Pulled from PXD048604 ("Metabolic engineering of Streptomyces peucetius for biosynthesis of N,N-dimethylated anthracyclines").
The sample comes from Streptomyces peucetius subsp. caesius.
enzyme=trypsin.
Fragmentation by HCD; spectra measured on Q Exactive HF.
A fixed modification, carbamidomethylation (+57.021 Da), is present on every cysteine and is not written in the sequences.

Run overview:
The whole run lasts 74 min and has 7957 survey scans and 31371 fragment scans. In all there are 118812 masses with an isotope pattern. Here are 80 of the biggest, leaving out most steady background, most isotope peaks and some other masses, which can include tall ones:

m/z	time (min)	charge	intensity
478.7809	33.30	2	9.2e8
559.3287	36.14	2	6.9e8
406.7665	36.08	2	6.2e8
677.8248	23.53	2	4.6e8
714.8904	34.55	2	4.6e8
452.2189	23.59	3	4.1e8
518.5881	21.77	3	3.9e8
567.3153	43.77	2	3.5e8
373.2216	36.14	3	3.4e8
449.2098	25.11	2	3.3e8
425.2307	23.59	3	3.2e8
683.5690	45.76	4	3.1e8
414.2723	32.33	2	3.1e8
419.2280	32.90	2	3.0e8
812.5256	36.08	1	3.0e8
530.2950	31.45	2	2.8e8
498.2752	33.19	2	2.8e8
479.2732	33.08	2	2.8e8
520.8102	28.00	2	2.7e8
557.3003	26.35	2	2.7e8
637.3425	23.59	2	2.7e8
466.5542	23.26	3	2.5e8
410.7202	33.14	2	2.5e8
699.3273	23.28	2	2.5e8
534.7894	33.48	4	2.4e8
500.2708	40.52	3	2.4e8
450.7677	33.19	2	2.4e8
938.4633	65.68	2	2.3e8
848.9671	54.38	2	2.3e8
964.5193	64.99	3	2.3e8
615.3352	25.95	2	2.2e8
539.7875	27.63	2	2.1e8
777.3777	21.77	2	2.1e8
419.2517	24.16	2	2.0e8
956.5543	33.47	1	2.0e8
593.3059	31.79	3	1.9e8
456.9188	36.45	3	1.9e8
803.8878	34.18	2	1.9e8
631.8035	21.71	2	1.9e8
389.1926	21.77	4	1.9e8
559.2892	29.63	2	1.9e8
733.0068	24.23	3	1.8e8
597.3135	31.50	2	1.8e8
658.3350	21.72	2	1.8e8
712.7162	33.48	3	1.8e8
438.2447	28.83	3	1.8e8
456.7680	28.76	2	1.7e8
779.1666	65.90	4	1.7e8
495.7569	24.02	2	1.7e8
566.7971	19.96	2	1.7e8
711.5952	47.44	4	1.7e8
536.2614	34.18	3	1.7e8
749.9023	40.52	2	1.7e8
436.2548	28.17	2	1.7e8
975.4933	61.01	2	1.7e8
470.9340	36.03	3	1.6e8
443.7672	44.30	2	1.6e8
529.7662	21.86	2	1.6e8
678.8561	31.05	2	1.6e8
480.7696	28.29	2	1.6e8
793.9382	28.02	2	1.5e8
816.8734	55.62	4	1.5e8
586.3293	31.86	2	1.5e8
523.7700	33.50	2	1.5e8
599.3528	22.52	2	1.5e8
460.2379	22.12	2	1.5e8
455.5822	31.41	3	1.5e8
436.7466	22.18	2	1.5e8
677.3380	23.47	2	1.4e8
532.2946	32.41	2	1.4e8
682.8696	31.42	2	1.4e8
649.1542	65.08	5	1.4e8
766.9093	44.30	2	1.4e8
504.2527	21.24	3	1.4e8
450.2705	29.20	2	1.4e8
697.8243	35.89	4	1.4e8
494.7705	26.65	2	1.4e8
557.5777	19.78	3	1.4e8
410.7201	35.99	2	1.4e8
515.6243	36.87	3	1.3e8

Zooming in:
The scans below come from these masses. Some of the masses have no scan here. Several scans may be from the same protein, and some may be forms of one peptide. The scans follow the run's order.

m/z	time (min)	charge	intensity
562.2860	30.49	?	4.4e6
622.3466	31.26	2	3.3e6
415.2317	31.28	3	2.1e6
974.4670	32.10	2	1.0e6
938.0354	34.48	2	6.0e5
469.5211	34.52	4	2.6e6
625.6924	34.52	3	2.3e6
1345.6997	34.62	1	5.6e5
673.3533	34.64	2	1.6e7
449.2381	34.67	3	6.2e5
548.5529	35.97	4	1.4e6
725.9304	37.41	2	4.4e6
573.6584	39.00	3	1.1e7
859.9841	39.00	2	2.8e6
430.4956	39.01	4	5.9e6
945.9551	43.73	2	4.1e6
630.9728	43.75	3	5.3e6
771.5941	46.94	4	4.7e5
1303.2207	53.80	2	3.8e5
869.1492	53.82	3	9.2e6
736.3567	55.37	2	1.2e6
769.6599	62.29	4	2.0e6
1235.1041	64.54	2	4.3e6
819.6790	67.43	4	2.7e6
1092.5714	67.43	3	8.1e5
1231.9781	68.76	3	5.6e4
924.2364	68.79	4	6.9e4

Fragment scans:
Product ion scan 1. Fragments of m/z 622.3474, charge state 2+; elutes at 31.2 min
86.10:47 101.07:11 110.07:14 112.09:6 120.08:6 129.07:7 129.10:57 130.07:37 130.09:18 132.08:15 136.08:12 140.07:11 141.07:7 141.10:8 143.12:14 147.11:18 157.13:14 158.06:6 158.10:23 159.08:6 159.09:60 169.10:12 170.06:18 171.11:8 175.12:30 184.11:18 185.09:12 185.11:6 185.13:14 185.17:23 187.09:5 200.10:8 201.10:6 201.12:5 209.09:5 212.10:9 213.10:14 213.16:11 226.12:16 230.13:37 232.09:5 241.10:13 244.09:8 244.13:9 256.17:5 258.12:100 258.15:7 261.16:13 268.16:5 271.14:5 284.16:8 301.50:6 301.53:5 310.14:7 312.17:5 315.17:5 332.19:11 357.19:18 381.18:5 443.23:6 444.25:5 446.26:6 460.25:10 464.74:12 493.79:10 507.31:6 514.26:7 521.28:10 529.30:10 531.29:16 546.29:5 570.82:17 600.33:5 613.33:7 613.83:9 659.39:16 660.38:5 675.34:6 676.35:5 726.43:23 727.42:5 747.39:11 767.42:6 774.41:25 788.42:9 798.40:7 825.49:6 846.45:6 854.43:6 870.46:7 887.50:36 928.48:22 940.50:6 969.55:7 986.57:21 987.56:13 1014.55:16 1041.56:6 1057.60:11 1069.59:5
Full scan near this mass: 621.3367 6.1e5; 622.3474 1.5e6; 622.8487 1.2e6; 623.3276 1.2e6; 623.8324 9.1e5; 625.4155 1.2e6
Sequence: WAVLDKAQANK, 0.99
Fragment ions: b2+ = 258.12, imm(W) = 159.09, y1-H2O+ = 129.10, imm(L/I) = 86.10, a2+ = 230.13, y8+ = 887.50, y7+ = 774.41, VL-CO internal = 185.17, y9+ = 986.57, b3+ = 357.19, y1+ = 147.11, y1-NH3+ = 130.09, y6+ = 659.39, y5+ = 531.29, AV-CO internal = 143.12, y2+ = 261.16, y10+ = 1057.60, y3+ = 332.19, imm(Q) = 101.07, VL internal = 213.16, y10++ = 529.30, y9++ = 493.79, y4+ = 460.25, p-NH3++ = 613.83, y2-NH3+ = 244.13, AQ internal = 200.10, AV internal = 171.11, y8-NH3+ = 870.46, y9-NH3+ = 969.55, p-H2O++ = 613.33, y5-NH3+ = 514.26, y4-NH3+ = 443.23, y8++ = 444.25, y3-NH3+ = 315.17, AQA internal = 271.14

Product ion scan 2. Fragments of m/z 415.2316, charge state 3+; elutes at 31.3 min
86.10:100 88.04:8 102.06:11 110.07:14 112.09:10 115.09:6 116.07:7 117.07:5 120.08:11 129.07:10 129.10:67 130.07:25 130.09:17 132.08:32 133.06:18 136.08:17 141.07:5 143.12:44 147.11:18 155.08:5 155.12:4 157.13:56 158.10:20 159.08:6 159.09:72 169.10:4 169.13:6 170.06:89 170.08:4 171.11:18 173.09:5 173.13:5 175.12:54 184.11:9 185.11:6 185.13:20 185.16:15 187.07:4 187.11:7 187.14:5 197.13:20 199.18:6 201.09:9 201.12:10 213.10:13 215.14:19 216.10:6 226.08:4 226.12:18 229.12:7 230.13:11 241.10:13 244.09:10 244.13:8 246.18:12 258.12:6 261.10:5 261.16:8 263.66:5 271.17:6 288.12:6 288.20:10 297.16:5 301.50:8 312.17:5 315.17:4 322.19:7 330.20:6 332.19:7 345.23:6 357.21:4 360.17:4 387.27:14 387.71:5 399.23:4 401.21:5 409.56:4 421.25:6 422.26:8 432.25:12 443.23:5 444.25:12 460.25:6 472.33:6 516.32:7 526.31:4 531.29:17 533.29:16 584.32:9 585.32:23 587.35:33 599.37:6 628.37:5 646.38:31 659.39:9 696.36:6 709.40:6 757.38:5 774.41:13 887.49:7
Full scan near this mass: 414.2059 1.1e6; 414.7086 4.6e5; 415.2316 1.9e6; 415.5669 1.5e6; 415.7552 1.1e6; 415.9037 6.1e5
Same neutral mass as scan 1, in a different charge state and at about the same time. Recurring here: that scan's y2+, y3+, y4+, y5+, y6+, y7+, y8+ and y8++.
Sequence: WAVLDKAQANK, 0.99
Fragment ions: imm(L/I) = 86.10, imm(W) = 159.09, y1-H2O+ = 129.10, y1+ = 147.11, y5+ = 531.29, y1-NH3+ = 130.09, y7+ = 774.41, y8++ = 444.25, a2+ = 230.13, y6+ = 659.39, y2-NH3+ = 244.13, imm(D) = 88.04, y2+ = 261.16, y8+ = 887.49, y3+ = 332.19, y4+ = 460.25, b2+ = 258.12, y6++ = 330.20, b6-NH3+ = 696.36, y7++ = 387.71, y7-NH3+ = 757.38, y4-NH3+ = 443.23, y3-NH3+ = 315.17, LDK internal = 357.21, p-NH3+++ = 409.56

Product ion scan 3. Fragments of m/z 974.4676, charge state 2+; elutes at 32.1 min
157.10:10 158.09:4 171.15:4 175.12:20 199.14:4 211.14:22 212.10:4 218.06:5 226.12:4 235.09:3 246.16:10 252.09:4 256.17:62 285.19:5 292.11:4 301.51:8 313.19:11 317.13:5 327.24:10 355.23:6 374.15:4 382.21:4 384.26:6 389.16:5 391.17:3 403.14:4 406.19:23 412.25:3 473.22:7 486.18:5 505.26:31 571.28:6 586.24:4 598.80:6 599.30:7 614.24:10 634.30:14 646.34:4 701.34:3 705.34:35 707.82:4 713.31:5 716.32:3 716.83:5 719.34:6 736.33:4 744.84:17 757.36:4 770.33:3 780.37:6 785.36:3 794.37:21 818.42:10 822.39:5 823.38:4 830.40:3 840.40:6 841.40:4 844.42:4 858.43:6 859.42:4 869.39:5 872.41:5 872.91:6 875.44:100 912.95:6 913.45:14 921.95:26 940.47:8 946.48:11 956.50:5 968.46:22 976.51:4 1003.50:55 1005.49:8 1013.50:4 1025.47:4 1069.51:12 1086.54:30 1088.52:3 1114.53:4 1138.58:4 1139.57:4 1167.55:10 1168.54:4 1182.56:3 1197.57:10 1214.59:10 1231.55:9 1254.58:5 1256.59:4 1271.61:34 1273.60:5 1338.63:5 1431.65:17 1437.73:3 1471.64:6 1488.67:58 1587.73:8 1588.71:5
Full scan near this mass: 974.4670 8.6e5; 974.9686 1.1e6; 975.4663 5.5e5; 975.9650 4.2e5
Sequence: not identified

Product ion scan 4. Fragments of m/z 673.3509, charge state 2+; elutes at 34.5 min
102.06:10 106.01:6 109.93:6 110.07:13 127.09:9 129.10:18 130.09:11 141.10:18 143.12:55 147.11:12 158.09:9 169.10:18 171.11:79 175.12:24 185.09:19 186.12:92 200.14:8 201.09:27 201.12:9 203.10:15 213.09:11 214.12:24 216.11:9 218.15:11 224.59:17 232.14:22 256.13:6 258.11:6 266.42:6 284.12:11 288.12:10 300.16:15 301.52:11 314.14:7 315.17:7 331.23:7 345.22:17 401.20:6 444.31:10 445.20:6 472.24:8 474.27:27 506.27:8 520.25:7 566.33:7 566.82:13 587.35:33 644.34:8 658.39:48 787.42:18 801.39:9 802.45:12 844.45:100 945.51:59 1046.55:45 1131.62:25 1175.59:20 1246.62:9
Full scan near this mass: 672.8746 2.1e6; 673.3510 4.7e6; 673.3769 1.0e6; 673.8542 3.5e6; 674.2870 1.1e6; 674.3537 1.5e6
Sequence: VAETTGEALEIGR, 0.99
Fragment ions: y8+ = 844.45, b2+ = 171.11, y9+ = 945.51, a2+ = 143.12, y6+ = 658.39, y10+ = 1046.55, y5+ = 587.35, y4+ = 474.27, AE internal = 201.09, y1+ = 175.12, y2+ = 232.14, y11+ = 1175.59, TT-H2O internal = 185.09, y7+ = 787.42, y3+ = 345.22, TT internal = 203.10, b3+ = 300.16, TGE internal = 288.12, imm(E) = 102.06, y12+ = 1246.62, y1-NH3+ = 158.09, b4+ = 401.20, GEA internal = 258.11

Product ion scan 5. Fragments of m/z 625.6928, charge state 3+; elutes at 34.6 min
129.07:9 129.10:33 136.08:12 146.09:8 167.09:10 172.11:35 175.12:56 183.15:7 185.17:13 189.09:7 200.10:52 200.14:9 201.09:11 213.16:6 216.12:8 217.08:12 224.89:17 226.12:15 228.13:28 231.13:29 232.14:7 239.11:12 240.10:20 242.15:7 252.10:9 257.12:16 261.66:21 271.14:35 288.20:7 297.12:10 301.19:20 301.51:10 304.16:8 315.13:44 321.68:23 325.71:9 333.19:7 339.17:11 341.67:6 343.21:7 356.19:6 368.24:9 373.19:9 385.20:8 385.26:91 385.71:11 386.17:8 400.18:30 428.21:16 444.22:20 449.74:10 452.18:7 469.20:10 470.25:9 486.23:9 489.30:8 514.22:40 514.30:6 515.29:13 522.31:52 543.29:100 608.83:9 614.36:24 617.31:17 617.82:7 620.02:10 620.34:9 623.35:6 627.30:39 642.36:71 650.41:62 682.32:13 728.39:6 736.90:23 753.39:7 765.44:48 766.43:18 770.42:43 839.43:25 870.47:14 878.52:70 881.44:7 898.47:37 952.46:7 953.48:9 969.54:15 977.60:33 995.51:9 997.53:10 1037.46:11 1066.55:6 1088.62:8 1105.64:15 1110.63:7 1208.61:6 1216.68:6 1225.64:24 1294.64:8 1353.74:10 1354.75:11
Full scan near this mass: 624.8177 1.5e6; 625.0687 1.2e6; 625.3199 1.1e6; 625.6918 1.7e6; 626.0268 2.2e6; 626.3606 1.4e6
Sequence: RSEAVVQQVLDKHPIR, 0.99
Fragment ions: b5+ = 543.29, y3+ = 385.26, b6+ = 642.36, y7+ = 878.52, y5+ = 650.41, y1+ = 175.12, y4+ = 522.31, y6+ = 765.44, b7+ = 770.42, b8+ = 898.47, y8+ = 977.60, VQ internal = 228.13, a6+ = 614.36, b11+ = 1225.64, b6++ = 321.68, b13-H2O++ = 736.90, y4++ = 261.66, b4+ = 444.22, QQ internal = 257.12, y9+ = 1105.64, a5+ = 515.29, VL-CO internal = 185.17, EA internal = 201.09, b7++ = 385.71, b12+ isotope = 1354.75, b9+ = 997.53, b8++ = 449.74, b12+ = 1353.74, p-NH3+++ = 620.02, y10-NH3++ = 608.83, VQ-CO internal = 200.14, y3-NH3+ = 368.24, b3+ = 373.19, y5++ = 325.71, y9-NH3+ = 1088.62, y8++ = 489.30, y2+ = 288.20, b7-NH3+ = 753.39, b8-NH3+ = 881.44, b10+ = 1110.63, VQQ internal = 356.19, y10-NH3+ = 1216.68, VL internal = 213.16
Probable co-eluting peptide: TDLQPRPIDAADHLGAAAPDHTGR/4 at m/z 624.57, with b2+ = 217.08, y2+ = 232.14, y3+ = 333.19, y4+ = 470.25, y6+ = 682.32, y10+ = 952.46

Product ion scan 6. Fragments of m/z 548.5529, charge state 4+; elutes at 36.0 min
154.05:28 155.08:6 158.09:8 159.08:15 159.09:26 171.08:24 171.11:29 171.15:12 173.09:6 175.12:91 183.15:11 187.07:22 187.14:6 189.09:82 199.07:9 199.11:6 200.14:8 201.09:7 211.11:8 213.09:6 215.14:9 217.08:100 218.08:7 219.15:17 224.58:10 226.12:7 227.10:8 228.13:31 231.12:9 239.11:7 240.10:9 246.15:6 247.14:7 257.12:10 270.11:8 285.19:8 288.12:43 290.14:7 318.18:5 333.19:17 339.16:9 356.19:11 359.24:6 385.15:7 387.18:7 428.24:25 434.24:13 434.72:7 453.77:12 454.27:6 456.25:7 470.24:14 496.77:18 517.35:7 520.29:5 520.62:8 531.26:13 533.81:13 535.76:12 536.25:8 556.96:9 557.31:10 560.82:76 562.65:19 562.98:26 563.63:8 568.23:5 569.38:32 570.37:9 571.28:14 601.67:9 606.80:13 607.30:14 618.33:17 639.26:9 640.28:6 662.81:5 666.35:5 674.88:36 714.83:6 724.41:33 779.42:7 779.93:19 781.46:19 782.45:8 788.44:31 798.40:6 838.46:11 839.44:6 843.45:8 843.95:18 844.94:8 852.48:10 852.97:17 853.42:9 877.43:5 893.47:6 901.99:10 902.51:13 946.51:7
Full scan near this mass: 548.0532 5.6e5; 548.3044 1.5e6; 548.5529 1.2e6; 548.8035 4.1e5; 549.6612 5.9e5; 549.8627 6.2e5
Sequence: SEAVVQQVLDKHPIRAQDR with an M+2 precursor, 0.98
Fragment ions: b2+ = 217.08, y1+ = 175.12, a2+ = 189.09, y9++ = 560.82, b3+ = 288.12, y11++ = 674.88, y12++ = 724.41, VQ internal = 228.13, y13++ = 788.44, AV internal = 171.11, y7++ = 428.24, y13-NH3++ = 779.93, y8++ = 496.77, y14-NH3++ = 843.95, y10++ = 618.33, y7-NH3+ = 838.46, VQQ internal = 356.19, y14++ = 852.48, QQ internal = 257.12, b2-H2O+ = 199.07, y15+++ = 601.67, y1-NH3+ = 158.09, b3-H2O+ = 270.11, VQ-CO internal = 200.14, QVLD internal = 456.25, y2+ = 290.14, EA internal = 201.09, b2+ isotope = 218.08, b4+ = 387.18, EA-CO internal = 173.09, y11-NH3++ = 666.35

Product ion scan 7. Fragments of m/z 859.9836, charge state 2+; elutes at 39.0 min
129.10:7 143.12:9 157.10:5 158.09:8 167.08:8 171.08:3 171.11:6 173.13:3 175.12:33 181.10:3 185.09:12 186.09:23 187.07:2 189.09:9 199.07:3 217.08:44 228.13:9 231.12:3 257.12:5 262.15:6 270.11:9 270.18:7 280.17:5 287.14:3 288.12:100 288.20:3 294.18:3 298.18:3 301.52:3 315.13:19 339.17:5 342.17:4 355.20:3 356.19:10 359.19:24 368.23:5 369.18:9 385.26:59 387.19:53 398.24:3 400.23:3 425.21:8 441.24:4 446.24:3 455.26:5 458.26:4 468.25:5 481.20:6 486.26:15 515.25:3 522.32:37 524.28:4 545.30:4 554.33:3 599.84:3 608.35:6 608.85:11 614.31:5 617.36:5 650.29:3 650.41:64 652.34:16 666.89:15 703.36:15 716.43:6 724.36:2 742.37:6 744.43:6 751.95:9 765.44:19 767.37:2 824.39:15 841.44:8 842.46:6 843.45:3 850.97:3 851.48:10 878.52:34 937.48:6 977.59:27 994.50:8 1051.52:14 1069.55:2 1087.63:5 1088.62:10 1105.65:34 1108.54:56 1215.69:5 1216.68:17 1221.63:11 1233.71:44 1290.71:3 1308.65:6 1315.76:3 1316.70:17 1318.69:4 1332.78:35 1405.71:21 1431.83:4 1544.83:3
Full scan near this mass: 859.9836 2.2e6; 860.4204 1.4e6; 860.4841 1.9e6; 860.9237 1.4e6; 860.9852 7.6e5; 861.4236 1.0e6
Relative to scan 5, the neutral mass is about 156.10 Da lighter. Recurring here: scan 5's y2+, y3+, y4+, y5+, y6+, y7+, y8+ and y9+. Shifted by that mass: scan 5's b3+ to 217.08 (b2+ here), b4+ to 288.12 (b3+ here), b5+ to 387.19 (b4+ here), b6+ to 486.26 (b5+ here), b7+ to 614.31 (b6+ here).
Sequence: SEAVVQQVLDKHPIR, 0.99
Fragment ions: b3+ = 288.12, y5+ = 650.41, y3+ = 385.26, b4+ = 387.19, b2+ = 217.08, y10+ = 1233.71, y4+ = 522.32, y11+ = 1332.78, y7+ = 878.52, y9+ = 1105.65, y1+ = 175.12, y8+ = 977.59, a4+ = 359.19, y6+ = 765.44, b12-H2O+ = 1316.70, y10-NH3+ = 1216.68, b5+ = 486.26, y11++ = 666.89, y10-NH3++ = 608.85, y9-NH3+ = 1088.62, VQQ internal = 356.19, VQ internal = 228.13, y13++ = 751.95, b3-H2O+ = 270.11, AV-CO internal = 143.12, b4-H2O+ = 369.18, a2+ = 189.09, y1-NH3+ = 158.09, b8+ = 841.44, AVV internal = 270.18, y12++ = 716.43, y10-H2O++ = 608.35, b7+ = 742.37, AV internal = 171.11, y10++ = 617.36, y10-H2O+ = 1215.69, b5-H2O+ = 468.25, VVQQ internal = 455.26, QQ internal = 257.12, b6+ = 614.31, y9-H2O+ = 1087.63, y3-NH3+ = 368.23, a5+ = 458.26, p-H2O++ = 850.97, b2-H2O+ = 199.07, y2+ = 288.20, AVVQ internal = 398.24, b7-H2O+ = 724.36, b10+ = 1069.55

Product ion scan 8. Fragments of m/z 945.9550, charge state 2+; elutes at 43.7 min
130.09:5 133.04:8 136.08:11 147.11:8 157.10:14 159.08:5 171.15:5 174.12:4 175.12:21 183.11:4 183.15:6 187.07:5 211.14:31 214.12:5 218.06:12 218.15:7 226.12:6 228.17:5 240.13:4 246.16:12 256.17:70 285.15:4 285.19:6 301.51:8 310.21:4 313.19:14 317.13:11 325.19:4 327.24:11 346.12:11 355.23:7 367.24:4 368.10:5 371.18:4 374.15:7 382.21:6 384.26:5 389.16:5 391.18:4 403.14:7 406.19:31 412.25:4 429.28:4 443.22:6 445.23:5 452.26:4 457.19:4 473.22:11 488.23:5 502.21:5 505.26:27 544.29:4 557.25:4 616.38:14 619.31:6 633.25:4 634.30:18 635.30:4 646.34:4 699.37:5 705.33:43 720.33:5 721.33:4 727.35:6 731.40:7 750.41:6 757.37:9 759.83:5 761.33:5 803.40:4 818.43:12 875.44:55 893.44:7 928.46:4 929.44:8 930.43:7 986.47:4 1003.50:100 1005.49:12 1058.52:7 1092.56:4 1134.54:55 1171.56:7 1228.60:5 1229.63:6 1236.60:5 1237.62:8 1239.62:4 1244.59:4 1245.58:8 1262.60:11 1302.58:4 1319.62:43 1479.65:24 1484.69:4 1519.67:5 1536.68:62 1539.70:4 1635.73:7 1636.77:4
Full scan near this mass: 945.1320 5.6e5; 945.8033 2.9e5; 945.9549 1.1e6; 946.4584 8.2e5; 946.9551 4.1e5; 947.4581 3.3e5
Sequence: VGVVGCGQMGAGIAEVCAR, 0.99
Fragment ions: y10+ = 1003.50, b3+ = 256.17, y15+ = 1536.68, y11+ = 1134.54, y8+ = 875.44, y13+ = 1319.62, y6+ = 705.33, y3+ = 406.19, y4+ = 505.26, y14+ = 1479.65, y1+ = 175.12, y5+ = 634.30, b2+ = 157.10, GVVG internal = 313.19, y2+ = 246.16, GC internal = 218.06, y7+ = 818.43, VGC internal = 317.13, y12+ = 1262.60, a4+ = 327.24, CGQ internal = 346.12, b8+ = 757.37, y12-NH3+ = 1245.58, imm(C(cam)) = 133.04, y16+ = 1635.73, VGCG internal = 374.15, GCGQ internal = 403.14, b4+ = 355.23, y3-NH3+ = 389.16, a5+ = 384.26, a3+ = 228.17, y15-H2O++ = 759.83, y4-NH3+ = 488.23, y12-H2O+ = 1244.59, y10-NH3+ = 986.47, b5+ = 412.25, y9-H2O+ = 928.46

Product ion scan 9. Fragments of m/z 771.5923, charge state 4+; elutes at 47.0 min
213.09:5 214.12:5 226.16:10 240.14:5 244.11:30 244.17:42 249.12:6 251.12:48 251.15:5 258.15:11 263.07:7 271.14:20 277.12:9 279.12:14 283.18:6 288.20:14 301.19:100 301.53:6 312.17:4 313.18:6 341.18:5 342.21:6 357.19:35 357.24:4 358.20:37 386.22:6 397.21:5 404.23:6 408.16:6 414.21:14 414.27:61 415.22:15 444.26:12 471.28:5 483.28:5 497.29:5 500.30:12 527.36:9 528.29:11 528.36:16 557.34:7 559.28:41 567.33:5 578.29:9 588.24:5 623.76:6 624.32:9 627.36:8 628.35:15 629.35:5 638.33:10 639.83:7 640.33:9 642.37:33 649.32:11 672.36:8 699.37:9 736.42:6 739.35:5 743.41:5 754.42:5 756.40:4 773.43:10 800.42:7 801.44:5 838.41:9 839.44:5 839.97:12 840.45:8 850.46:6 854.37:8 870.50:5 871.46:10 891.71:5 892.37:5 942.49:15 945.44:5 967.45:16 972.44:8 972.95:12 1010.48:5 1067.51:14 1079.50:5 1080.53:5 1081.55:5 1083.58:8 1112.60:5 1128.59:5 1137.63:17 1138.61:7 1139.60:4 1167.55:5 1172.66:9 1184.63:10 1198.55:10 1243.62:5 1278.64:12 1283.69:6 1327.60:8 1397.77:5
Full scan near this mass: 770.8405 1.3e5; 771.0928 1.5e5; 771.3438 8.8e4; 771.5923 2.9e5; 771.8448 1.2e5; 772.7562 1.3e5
Sequence: MFESGIASREDIDN(deam)GMEMGCAHPMGPLK with an M+2 precursor, 0.80; alternatively MFESGIASREDIDNGMEMGCAHPMGPLK with an M+3 precursor, 0.10
Deamidation and a 13C precursor both add about 1 Da.
Fragment ions under the best match: y4+ = 414.27, a2+ = 251.12, y6+ = 642.37, y10+ = 1067.51, b2+ = 279.12, y11+ = 1198.55, y12+ = 1327.60, b3+ = 408.16, y8+ = 850.46, y6-NH3++ = 313.18

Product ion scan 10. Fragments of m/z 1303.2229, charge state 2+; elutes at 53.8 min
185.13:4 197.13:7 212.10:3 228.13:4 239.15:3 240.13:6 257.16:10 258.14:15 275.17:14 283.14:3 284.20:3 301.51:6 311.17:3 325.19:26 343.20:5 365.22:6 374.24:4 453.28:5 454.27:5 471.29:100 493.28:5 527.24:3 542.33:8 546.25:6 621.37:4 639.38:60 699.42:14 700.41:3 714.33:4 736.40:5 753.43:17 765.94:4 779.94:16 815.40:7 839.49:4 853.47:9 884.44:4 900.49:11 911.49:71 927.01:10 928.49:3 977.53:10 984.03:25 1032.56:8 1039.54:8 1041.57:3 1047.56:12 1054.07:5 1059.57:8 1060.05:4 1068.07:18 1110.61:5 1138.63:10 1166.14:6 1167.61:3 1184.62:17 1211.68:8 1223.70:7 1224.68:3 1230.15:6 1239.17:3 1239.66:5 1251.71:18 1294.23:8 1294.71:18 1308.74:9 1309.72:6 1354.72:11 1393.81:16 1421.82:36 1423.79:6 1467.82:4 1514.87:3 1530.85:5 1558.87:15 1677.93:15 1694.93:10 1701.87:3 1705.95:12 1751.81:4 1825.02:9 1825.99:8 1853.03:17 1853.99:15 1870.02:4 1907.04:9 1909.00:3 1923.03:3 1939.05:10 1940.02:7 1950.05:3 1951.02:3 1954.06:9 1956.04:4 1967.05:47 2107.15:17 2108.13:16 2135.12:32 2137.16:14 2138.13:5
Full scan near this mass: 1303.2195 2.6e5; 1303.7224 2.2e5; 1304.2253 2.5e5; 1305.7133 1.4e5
Sequence: LAVATSRPDQVIGIHFFNPAPVQK, 0.99
Fragment ions: y4+ = 471.29, b9+ = 911.49, y6+ = 639.38, b18+ = 1967.05, b14+ = 1421.82, b20+ = 2135.12, PVQ internal = 325.19, b18++ = 984.03, b12+ = 1251.71, p-NH3++ = 1294.71, b20++ = 1068.07, y7+ = 753.43, a20+ = 2107.15, y10+ = 1184.62, b17+ = 1853.03, b15++ = 779.94, a14+ = 1393.81, b15+ = 1558.87, y2-NH3+ = 258.14, y15-NH3+ = 1677.93, b7+ = 699.42, y2+ = 275.17, b16+ = 1705.95, y9+ = 1047.56, y12+ = 1354.72, y8+ = 900.49, b11+ = 1138.63, y2-H2O+ = 257.16, b17++ = 927.01, y15+ = 1694.93, a18+ = 1939.05, a17+ = 1825.02, y17+ = 1907.04, b16++ = 853.47, b13+ = 1308.74, b19++ = 1032.56, y5+ = 542.33, b20-NH3++ = 1059.57, p-H2O++ = 1294.23, b10+ = 1039.54, a12+ = 1223.70, PV internal = 197.13, b22++ = 1166.14, HFFN internal = 546.25, b23++ = 1230.15, PAPV internal = 365.22, PAPVQ internal = 493.28, y4-NH3+ = 454.27, AVAT internal = 343.20, y7-NH3+ = 736.40, y4-H2O+ = 453.28, y13+ = 1467.82, QV internal = 228.13, y3+ = 374.24, b2+ = 185.13, b3+ = 284.20, b18-NH3+ = 1950.05, NPA internal = 283.14, y10-NH3+ = 1167.61, NP internal = 212.10

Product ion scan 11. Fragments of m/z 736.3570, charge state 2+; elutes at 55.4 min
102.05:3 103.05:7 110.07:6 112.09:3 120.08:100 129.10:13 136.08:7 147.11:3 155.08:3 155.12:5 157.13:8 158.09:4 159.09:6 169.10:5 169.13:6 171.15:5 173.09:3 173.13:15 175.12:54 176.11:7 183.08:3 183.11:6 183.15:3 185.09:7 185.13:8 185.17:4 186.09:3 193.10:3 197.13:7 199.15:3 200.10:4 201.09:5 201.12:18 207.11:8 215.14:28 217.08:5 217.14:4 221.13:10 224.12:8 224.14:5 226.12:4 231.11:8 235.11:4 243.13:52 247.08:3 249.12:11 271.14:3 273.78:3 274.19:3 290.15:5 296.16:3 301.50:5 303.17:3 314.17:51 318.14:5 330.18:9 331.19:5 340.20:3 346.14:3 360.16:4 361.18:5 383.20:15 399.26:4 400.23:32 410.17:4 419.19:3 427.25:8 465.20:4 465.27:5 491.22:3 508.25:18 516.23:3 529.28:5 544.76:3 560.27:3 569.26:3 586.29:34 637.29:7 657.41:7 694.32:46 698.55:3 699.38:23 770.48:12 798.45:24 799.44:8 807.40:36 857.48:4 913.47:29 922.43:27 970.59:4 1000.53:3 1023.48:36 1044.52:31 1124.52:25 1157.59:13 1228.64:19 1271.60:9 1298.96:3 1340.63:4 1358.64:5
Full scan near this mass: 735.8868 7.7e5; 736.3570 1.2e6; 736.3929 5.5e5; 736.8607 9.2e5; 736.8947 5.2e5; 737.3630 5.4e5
Sequence: LSFTTDLGEFADR, 0.99
Fragment ions: imm(F) = 120.08, y1+ = 175.12, y6+ = 694.32, y9+ = 1023.48, y7+ = 807.40, y8+ = 922.43, y10+ = 1124.52, b2+ = 201.12, y4+ = 508.25, a2+ = 173.13, y11+ = 1271.60, b3-H2O+ = 330.18, y5+ = 637.29, b2-H2O+ = 183.11, y2+ = 290.15, y12+ = 1358.64, y3+ = 361.18, FTTD internal = 465.20, y1-NH3+ = 158.09, y12-H2O+ = 1340.63, imm(R-NH3) = 112.09, imm(E) = 102.05, y4-NH3+ = 491.22
Probable co-eluting peptide: IEALMDVLGEPQR/2 at m/z 735.89, with b2+ = 243.13, b3+ = 314.17, y3+ = 400.23, b4+ = 427.25, y4+ = 529.28, y5+ = 586.29, y6+ = 699.38, y7+ = 798.45, y8+ = 913.47, y9+ = 1044.52, y10+ = 1157.59, y11+ = 1228.64

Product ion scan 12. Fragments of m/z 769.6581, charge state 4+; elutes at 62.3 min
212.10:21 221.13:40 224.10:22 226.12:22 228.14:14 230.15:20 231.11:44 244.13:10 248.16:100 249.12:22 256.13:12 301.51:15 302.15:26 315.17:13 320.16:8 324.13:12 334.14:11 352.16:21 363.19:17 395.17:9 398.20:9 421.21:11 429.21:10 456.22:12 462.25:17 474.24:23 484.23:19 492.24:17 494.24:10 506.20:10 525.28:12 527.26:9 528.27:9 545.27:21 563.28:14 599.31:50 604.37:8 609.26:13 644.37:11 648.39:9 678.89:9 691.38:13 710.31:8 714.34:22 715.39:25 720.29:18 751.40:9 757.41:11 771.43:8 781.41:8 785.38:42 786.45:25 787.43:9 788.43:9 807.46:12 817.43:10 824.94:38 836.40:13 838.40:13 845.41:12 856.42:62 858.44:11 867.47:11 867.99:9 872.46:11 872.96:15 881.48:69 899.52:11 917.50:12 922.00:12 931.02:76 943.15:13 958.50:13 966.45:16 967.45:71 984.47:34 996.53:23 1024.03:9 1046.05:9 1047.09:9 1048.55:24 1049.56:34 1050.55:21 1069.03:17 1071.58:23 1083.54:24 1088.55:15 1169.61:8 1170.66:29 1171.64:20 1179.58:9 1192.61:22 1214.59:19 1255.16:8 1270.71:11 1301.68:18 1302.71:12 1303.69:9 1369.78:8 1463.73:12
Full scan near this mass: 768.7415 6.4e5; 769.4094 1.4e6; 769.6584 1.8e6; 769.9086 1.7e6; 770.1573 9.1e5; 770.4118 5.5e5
Sequence: FTATAAKPSFIREDLLVMVQAADHVDTK with an M+1 precursor, 0.99
Fragment ions: y2+ = 248.16, b17++ = 931.02, y9-NH3+ = 967.45, b16++ = 881.48, y8+ = 856.42, y5+ = 599.31, b2-H2O+ = 231.11, y7+ = 785.38, a2+ = 221.13, b15++ = 824.94, y9+ = 984.47, b3-H2O+ = 302.15, y10+ = 1083.54, b18++ = 996.53, b5-H2O+ = 474.24, y6+ = 714.34, ATA-H2O internal = 226.12, y21++ = 1192.61, b2+ = 249.12, b6-H2O+ = 545.27, DHV internal = 352.16, y2-H2O+ = 230.15, y11+ = 1214.59, y9-NH3++ = 484.23, y4+ = 462.25, y3+ = 363.19, b5+ = 492.24, y9-H2O+ = 966.45, b16-NH3++ = 872.96, b6+ = 563.28, VQ internal = 228.14, b26+++ = 943.15, y8-H2O+ = 838.40, ATAA internal = 315.17, b7+ = 691.38, b17-H2O++ = 922.00, ADH internal = 324.13, b9-NH3+ = 858.44, b4+ = 421.21, b16-H2O++ = 872.46, ATA internal = 244.13, b8+ = 788.43, AADH internal = 395.17, b19++ = 1046.05, b3+ = 320.16

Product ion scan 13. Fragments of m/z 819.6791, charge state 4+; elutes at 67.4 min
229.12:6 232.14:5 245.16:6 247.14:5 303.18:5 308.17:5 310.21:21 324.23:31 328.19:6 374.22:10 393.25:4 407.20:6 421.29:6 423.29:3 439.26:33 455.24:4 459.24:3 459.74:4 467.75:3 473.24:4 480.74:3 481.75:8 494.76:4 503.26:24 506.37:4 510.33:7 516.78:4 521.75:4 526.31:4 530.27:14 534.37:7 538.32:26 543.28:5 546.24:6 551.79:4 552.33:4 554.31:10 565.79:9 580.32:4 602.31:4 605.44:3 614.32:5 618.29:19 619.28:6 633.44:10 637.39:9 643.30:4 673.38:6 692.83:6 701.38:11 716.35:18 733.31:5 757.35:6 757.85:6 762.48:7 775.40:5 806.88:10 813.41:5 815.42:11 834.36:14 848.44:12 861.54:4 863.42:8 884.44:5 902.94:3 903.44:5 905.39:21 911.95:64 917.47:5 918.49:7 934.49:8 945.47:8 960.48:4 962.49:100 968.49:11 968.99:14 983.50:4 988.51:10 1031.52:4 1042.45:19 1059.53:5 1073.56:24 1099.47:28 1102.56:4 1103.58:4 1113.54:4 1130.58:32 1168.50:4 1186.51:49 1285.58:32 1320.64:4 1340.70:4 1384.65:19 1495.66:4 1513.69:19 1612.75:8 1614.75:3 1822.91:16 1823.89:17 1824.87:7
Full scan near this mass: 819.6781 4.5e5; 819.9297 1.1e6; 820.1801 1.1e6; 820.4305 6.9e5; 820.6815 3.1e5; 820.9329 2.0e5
Sequence: FVGLHFFNPAPLLPLVEVVSGHATDDEAAGR, 0.99
Fragment ions: b8+ = 962.49, y18++ = 911.95, y12+ = 1186.51, PLVE internal = 439.26, b10+ = 1130.58, y13+ = 1285.58, PLL internal = 324.23, y11+ = 1099.47, PLVEV internal = 538.32, y21++ = 1073.56, y5+ = 503.26, y9+ = 905.39, PLV internal = 310.21, y15+ = 1513.69, y6+ = 618.29, y14+ = 1384.65, y10+ = 1042.45, y19++ isotope = 968.99, b9++ = 530.27, y8+ = 834.36, b7+ = 848.44, b6+ = 701.38, p-NH3++++ = 815.42, y19++ = 968.49, y4+ = 374.22, b5+ = 554.31, PLLPLV internal = 633.44, y16++ = 806.88, b10++ = 565.79, PLVEVV internal = 637.39, y16+ = 1612.75, y17++ = 863.42, b8++ = 481.75, b8-NH3+ = 945.47, a8+ = 934.49, PLLPL internal = 534.37, VE internal = 229.12, VEV internal = 328.19, a6+ = 673.38, HFFN internal = 546.24, y15++ isotope = 757.85, y15++ = 757.35, y14++ = 692.83, y7+ = 733.31, b2+ = 247.14, y2+ = 232.14, b11++ = 614.32, y18-NH3++ = 903.44, y3+ = 303.18, b9+ = 1059.53, GLHF internal = 455.24, y13++ = 643.30, a5+ = 526.31, b12+ = 1340.70, b8-NH3++ = 473.24, b10-NH3+ = 1113.54, y12-H2O+ = 1168.50, LPLV internal = 423.29, y18-H2O++ = 902.94

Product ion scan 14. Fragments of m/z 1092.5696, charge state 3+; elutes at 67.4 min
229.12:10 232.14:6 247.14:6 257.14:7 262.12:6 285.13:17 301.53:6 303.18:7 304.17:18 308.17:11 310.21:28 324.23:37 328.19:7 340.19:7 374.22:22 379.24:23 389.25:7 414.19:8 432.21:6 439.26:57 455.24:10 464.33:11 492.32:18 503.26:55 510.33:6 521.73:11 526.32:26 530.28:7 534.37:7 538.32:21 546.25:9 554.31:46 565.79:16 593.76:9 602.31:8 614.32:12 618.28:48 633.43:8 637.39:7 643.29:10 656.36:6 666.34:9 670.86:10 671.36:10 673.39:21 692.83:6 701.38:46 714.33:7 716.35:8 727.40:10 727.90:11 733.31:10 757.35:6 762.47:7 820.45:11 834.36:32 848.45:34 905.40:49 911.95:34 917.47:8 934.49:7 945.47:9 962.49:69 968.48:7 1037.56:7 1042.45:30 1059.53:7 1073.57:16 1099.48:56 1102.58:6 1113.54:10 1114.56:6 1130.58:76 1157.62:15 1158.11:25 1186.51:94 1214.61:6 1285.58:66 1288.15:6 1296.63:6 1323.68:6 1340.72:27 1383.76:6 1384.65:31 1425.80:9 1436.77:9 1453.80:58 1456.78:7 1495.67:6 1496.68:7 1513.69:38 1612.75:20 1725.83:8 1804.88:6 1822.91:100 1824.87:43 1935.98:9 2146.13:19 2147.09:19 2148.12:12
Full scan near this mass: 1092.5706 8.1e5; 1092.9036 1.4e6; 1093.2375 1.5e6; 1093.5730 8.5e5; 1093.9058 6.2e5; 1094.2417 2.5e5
Same neutral mass as scan 13, at another charge and at about the same time. The peaks in common include that scan's y14+, y14++, y15+, y15++, y16+, y18++, y19++ and y21++.
Sequence: FVGLHFFNPAPLLPLVEVVSGHATDDEAAGR, 0.99
Fragment ions: y18+ = 1822.91, y12+ = 1186.51, b10+ = 1130.58, b8+ = 962.49, y13+ = 1285.58, b13+ = 1453.80, PLVE internal = 439.26, y11+ = 1099.48, y5+ = 503.26, y9+ = 905.40, y6+ = 618.28, b6+ = 701.38, b5+ = 554.31, y15+ = 1513.69, PLL internal = 324.23, b7+ = 848.45, y18++ = 911.95, y8+ = 834.36, y14+ = 1384.65, y10+ = 1042.45, PLV internal = 310.21, b12+ = 1340.72, a5+ = 526.32, PAPL internal = 379.24, y4+ = 374.22, a6+ = 673.39, PLVEV internal = 538.32, y16+ = 1612.75, y21+ = 2146.13, b3+ = 304.17, PAPLL internal = 492.32, HF internal = 285.13, b10++ = 565.79, y21++ = 1073.57, b11++ = 614.32, y10++ = 521.73, GLH internal = 308.17, b13++ isotope = 727.90, a7+ = 820.45, b10-NH3+ = 1113.54, VE internal = 229.12, GLHF internal = 455.24, y13++ = 643.29, b13++ = 727.40, b12++ isotope = 671.36, y7+ = 733.31, b12++ = 670.86, y12++ = 593.76, HFFN internal = 546.25, b8-NH3+ = 945.47, b13-NH3+ = 1436.77, y19+ = 1935.98, PLLPLV internal = 633.43, y17+ = 1725.83, a8+ = 934.49, HF-CO internal = 257.14, b9+ = 1059.53, y3+ = 303.18, b9++ = 530.28, y15-H2O+ isotope = 1496.68, y19++ = 968.48, VEV internal = 328.19, PLLPL internal = 534.37, y18-H2O+ = 1804.88, FN internal = 262.12, y15-H2O+ = 1495.67, y2+ = 232.14, y14++ = 692.83, y25++ = 1288.15, b12-NH3+ = 1323.68, HFF internal = 432.21, y15++ = 757.35, b2+ = 247.14

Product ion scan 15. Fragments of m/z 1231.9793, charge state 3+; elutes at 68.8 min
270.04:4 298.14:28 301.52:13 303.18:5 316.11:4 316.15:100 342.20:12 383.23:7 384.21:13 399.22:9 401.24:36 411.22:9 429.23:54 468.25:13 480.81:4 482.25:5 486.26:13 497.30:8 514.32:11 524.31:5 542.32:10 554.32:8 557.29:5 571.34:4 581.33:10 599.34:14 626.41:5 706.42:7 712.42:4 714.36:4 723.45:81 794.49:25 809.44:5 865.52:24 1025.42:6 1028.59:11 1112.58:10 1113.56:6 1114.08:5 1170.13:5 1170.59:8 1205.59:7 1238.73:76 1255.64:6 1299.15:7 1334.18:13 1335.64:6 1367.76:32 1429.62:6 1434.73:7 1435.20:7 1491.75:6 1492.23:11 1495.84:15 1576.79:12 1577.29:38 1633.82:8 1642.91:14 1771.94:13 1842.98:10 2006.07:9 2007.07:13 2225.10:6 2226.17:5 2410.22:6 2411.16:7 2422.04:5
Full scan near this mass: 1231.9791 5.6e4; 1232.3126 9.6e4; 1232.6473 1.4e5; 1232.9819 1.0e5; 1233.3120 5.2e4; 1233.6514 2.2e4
Sequence: LSDLIGLDTVASVADSMYAEFKEPLYAAPPLLQR, 0.99
Fragment ions: b3+ = 316.15, y6+ = 723.45, y11+ = 1238.73, b4+ = 429.23, y29++ isotope = 1577.29, a4+ = 401.24, y12+ = 1367.76, b3-H2O+ = 298.14, y7+ = 794.49, y8+ = 865.52, y13+ = 1495.84, b6+ = 599.34, y14+ = 1642.91, y15+ = 1771.94, y17+ isotope = 2007.07, y24++ = 1334.18, y29++ = 1576.79, DLI internal = 342.20, a5+ = 514.32, y9+ = 1028.59, y19++ = 1112.58, b5+ = 542.32, y16+ = 1842.98, b6-H2O+ = 581.33, y17+ = 2006.07, b4-H2O+ = 411.22, DLIG internal = 399.22, y6-NH3+ = 706.42, y21++ = 1205.59, y27++ = 1491.75, y21+ = 2410.22, b8-H2O+ = 809.44, b5-H2O+ = 524.31, y2+ = 303.18, y5+ = 626.41, y10++ = 571.34, b7+ = 712.42

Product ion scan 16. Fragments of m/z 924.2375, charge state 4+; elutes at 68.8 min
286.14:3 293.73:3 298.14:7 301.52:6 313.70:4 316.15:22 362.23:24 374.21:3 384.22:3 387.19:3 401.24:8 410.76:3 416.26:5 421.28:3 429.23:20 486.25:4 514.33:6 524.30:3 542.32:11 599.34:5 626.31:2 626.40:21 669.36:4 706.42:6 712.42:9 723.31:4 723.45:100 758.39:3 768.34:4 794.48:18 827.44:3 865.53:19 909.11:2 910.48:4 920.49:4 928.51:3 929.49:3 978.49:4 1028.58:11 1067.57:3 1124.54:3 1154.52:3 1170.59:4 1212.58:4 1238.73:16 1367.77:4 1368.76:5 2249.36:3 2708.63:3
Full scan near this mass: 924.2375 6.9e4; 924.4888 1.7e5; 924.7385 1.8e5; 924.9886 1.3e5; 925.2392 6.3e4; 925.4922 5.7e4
Same neutral mass as scan 15, in a different charge state and at about the same time. Recurring here: scan 15's b7+, y5+, y6+, y7+, y8+, y9+, y11+ and y12+.
Sequence: LSDLIGLDTVASVADSMYAEFKEPLYAAPPLLQR, 0.90
Fragment ions: y6+ = 723.45, y6++ = 362.23, b3+ = 316.15, y5+ = 626.40, b4+ = 429.23, y8+ = 865.53, y7+ = 794.48, y11+ = 1238.73, b5+ = 542.32, y9+ = 1028.58, b7+ = 712.42, a4+ = 401.24, b3-H2O+ = 298.14, y6-NH3+ = 706.42, a5+ = 514.33, y3+ = 416.26, b6+ = 599.34, y5++ = 313.70, y12+ = 1367.77, b9-H2O+ = 910.48, y17+++ = 669.36, PLY internal = 374.21, b8+ = 827.44, GLDT internal = 387.19, b5-H2O+ = 524.30, b9+ = 928.51, GLD internal = 286.14

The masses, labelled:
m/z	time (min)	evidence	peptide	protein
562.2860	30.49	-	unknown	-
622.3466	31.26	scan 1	WAVLDKAQANK	-
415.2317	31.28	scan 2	WAVLDKAQANK	-
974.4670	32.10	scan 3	unknown	-
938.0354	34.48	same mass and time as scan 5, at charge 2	RSEAVVQQVLDKHPIR	3-hydroxybutyryl-CoA dehydrogenase (A0ABY6I5A2)
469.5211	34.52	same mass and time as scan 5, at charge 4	RSEAVVQQVLDKHPIR	3-hydroxybutyryl-CoA dehydrogenase (A0ABY6I5A2)
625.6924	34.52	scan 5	RSEAVVQQVLDKHPIR	3-hydroxybutyryl-CoA dehydrogenase (A0ABY6I5A2)
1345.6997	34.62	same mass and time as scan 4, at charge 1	VAETTGEALEIGR	3-hydroxybutyryl-CoA dehydrogenase (A0ABY6I5A2)
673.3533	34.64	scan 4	VAETTGEALEIGR	3-hydroxybutyryl-CoA dehydrogenase (A0ABY6I5A2)
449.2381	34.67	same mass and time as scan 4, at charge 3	VAETTGEALEIGR	3-hydroxybutyryl-CoA dehydrogenase (A0ABY6I5A2)
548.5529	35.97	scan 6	SEAVVQQVLDKHPIRAQDR with an M+2 precursor	3-hydroxybutyryl-CoA dehydrogenase (A0ABY6I5A2)
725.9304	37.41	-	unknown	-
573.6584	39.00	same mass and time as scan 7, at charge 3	SEAVVQQVLDKHPIR	3-hydroxybutyryl-CoA dehydrogenase (A0ABY6I5A2)
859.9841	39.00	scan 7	SEAVVQQVLDKHPIR	3-hydroxybutyryl-CoA dehydrogenase (A0ABY6I5A2)
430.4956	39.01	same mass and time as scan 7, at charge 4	SEAVVQQVLDKHPIR	3-hydroxybutyryl-CoA dehydrogenase (A0ABY6I5A2)
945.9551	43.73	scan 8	VGVVGCGQMGAGIAEVCAR	3-hydroxybutyryl-CoA dehydrogenase (A0ABY6I5A2)
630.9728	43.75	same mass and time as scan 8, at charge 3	VGVVGCGQMGAGIAEVCAR	3-hydroxybutyryl-CoA dehydrogenase (A0ABY6I5A2)
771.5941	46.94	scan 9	MFESGIASREDIDN(deam)GMEMGCAHPMGPLK with an M+2 precursor (uncertain)	3-hydroxybutyryl-CoA dehydrogenase (A0ABY6I5A2)
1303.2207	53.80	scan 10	LAVATSRPDQVIGIHFFNPAPVQK	3-hydroxybutyryl-CoA dehydrogenase (A0ABY6I5A2)
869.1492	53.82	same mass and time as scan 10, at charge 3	LAVATSRPDQVIGIHFFNPAPVQK	3-hydroxybutyryl-CoA dehydrogenase (A0ABY6I5A2)
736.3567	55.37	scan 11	LSFTTDLGEFADR	3-hydroxybutyryl-CoA dehydrogenase (A0ABY6I5A2)
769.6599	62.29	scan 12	FTATAAKPSFIREDLLVMVQAADHVDTK with an M+1 precursor	-
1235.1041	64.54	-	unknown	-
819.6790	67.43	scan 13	FVGLHFFNPAPLLPLVEVVSGHATDDEAAGR	-
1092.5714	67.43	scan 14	FVGLHFFNPAPLLPLVEVVSGHATDDEAAGR	-
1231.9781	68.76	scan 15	LSDLIGLDTVASVADSMYAEFKEPLYAAPPLLQR	3-hydroxybutyryl-CoA dehydrogenase (A0ABY6I5A2)
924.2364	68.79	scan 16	LSDLIGLDTVASVADSMYAEFKEPLYAAPPLLQR	3-hydroxybutyryl-CoA dehydrogenase (A0ABY6I5A2)

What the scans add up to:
- Scans 4, 5, 6, 7, 8, 9, 10, 11, 15 and 16: 9 peptides of 3-hydroxybutyryl-CoA dehydrogenase (OGH68_06625, A0ABY6I5A2). These scans cover residues 7-25, 32-44, 72-84, 128-151, 168-187 and 206-267 of its 286 residues.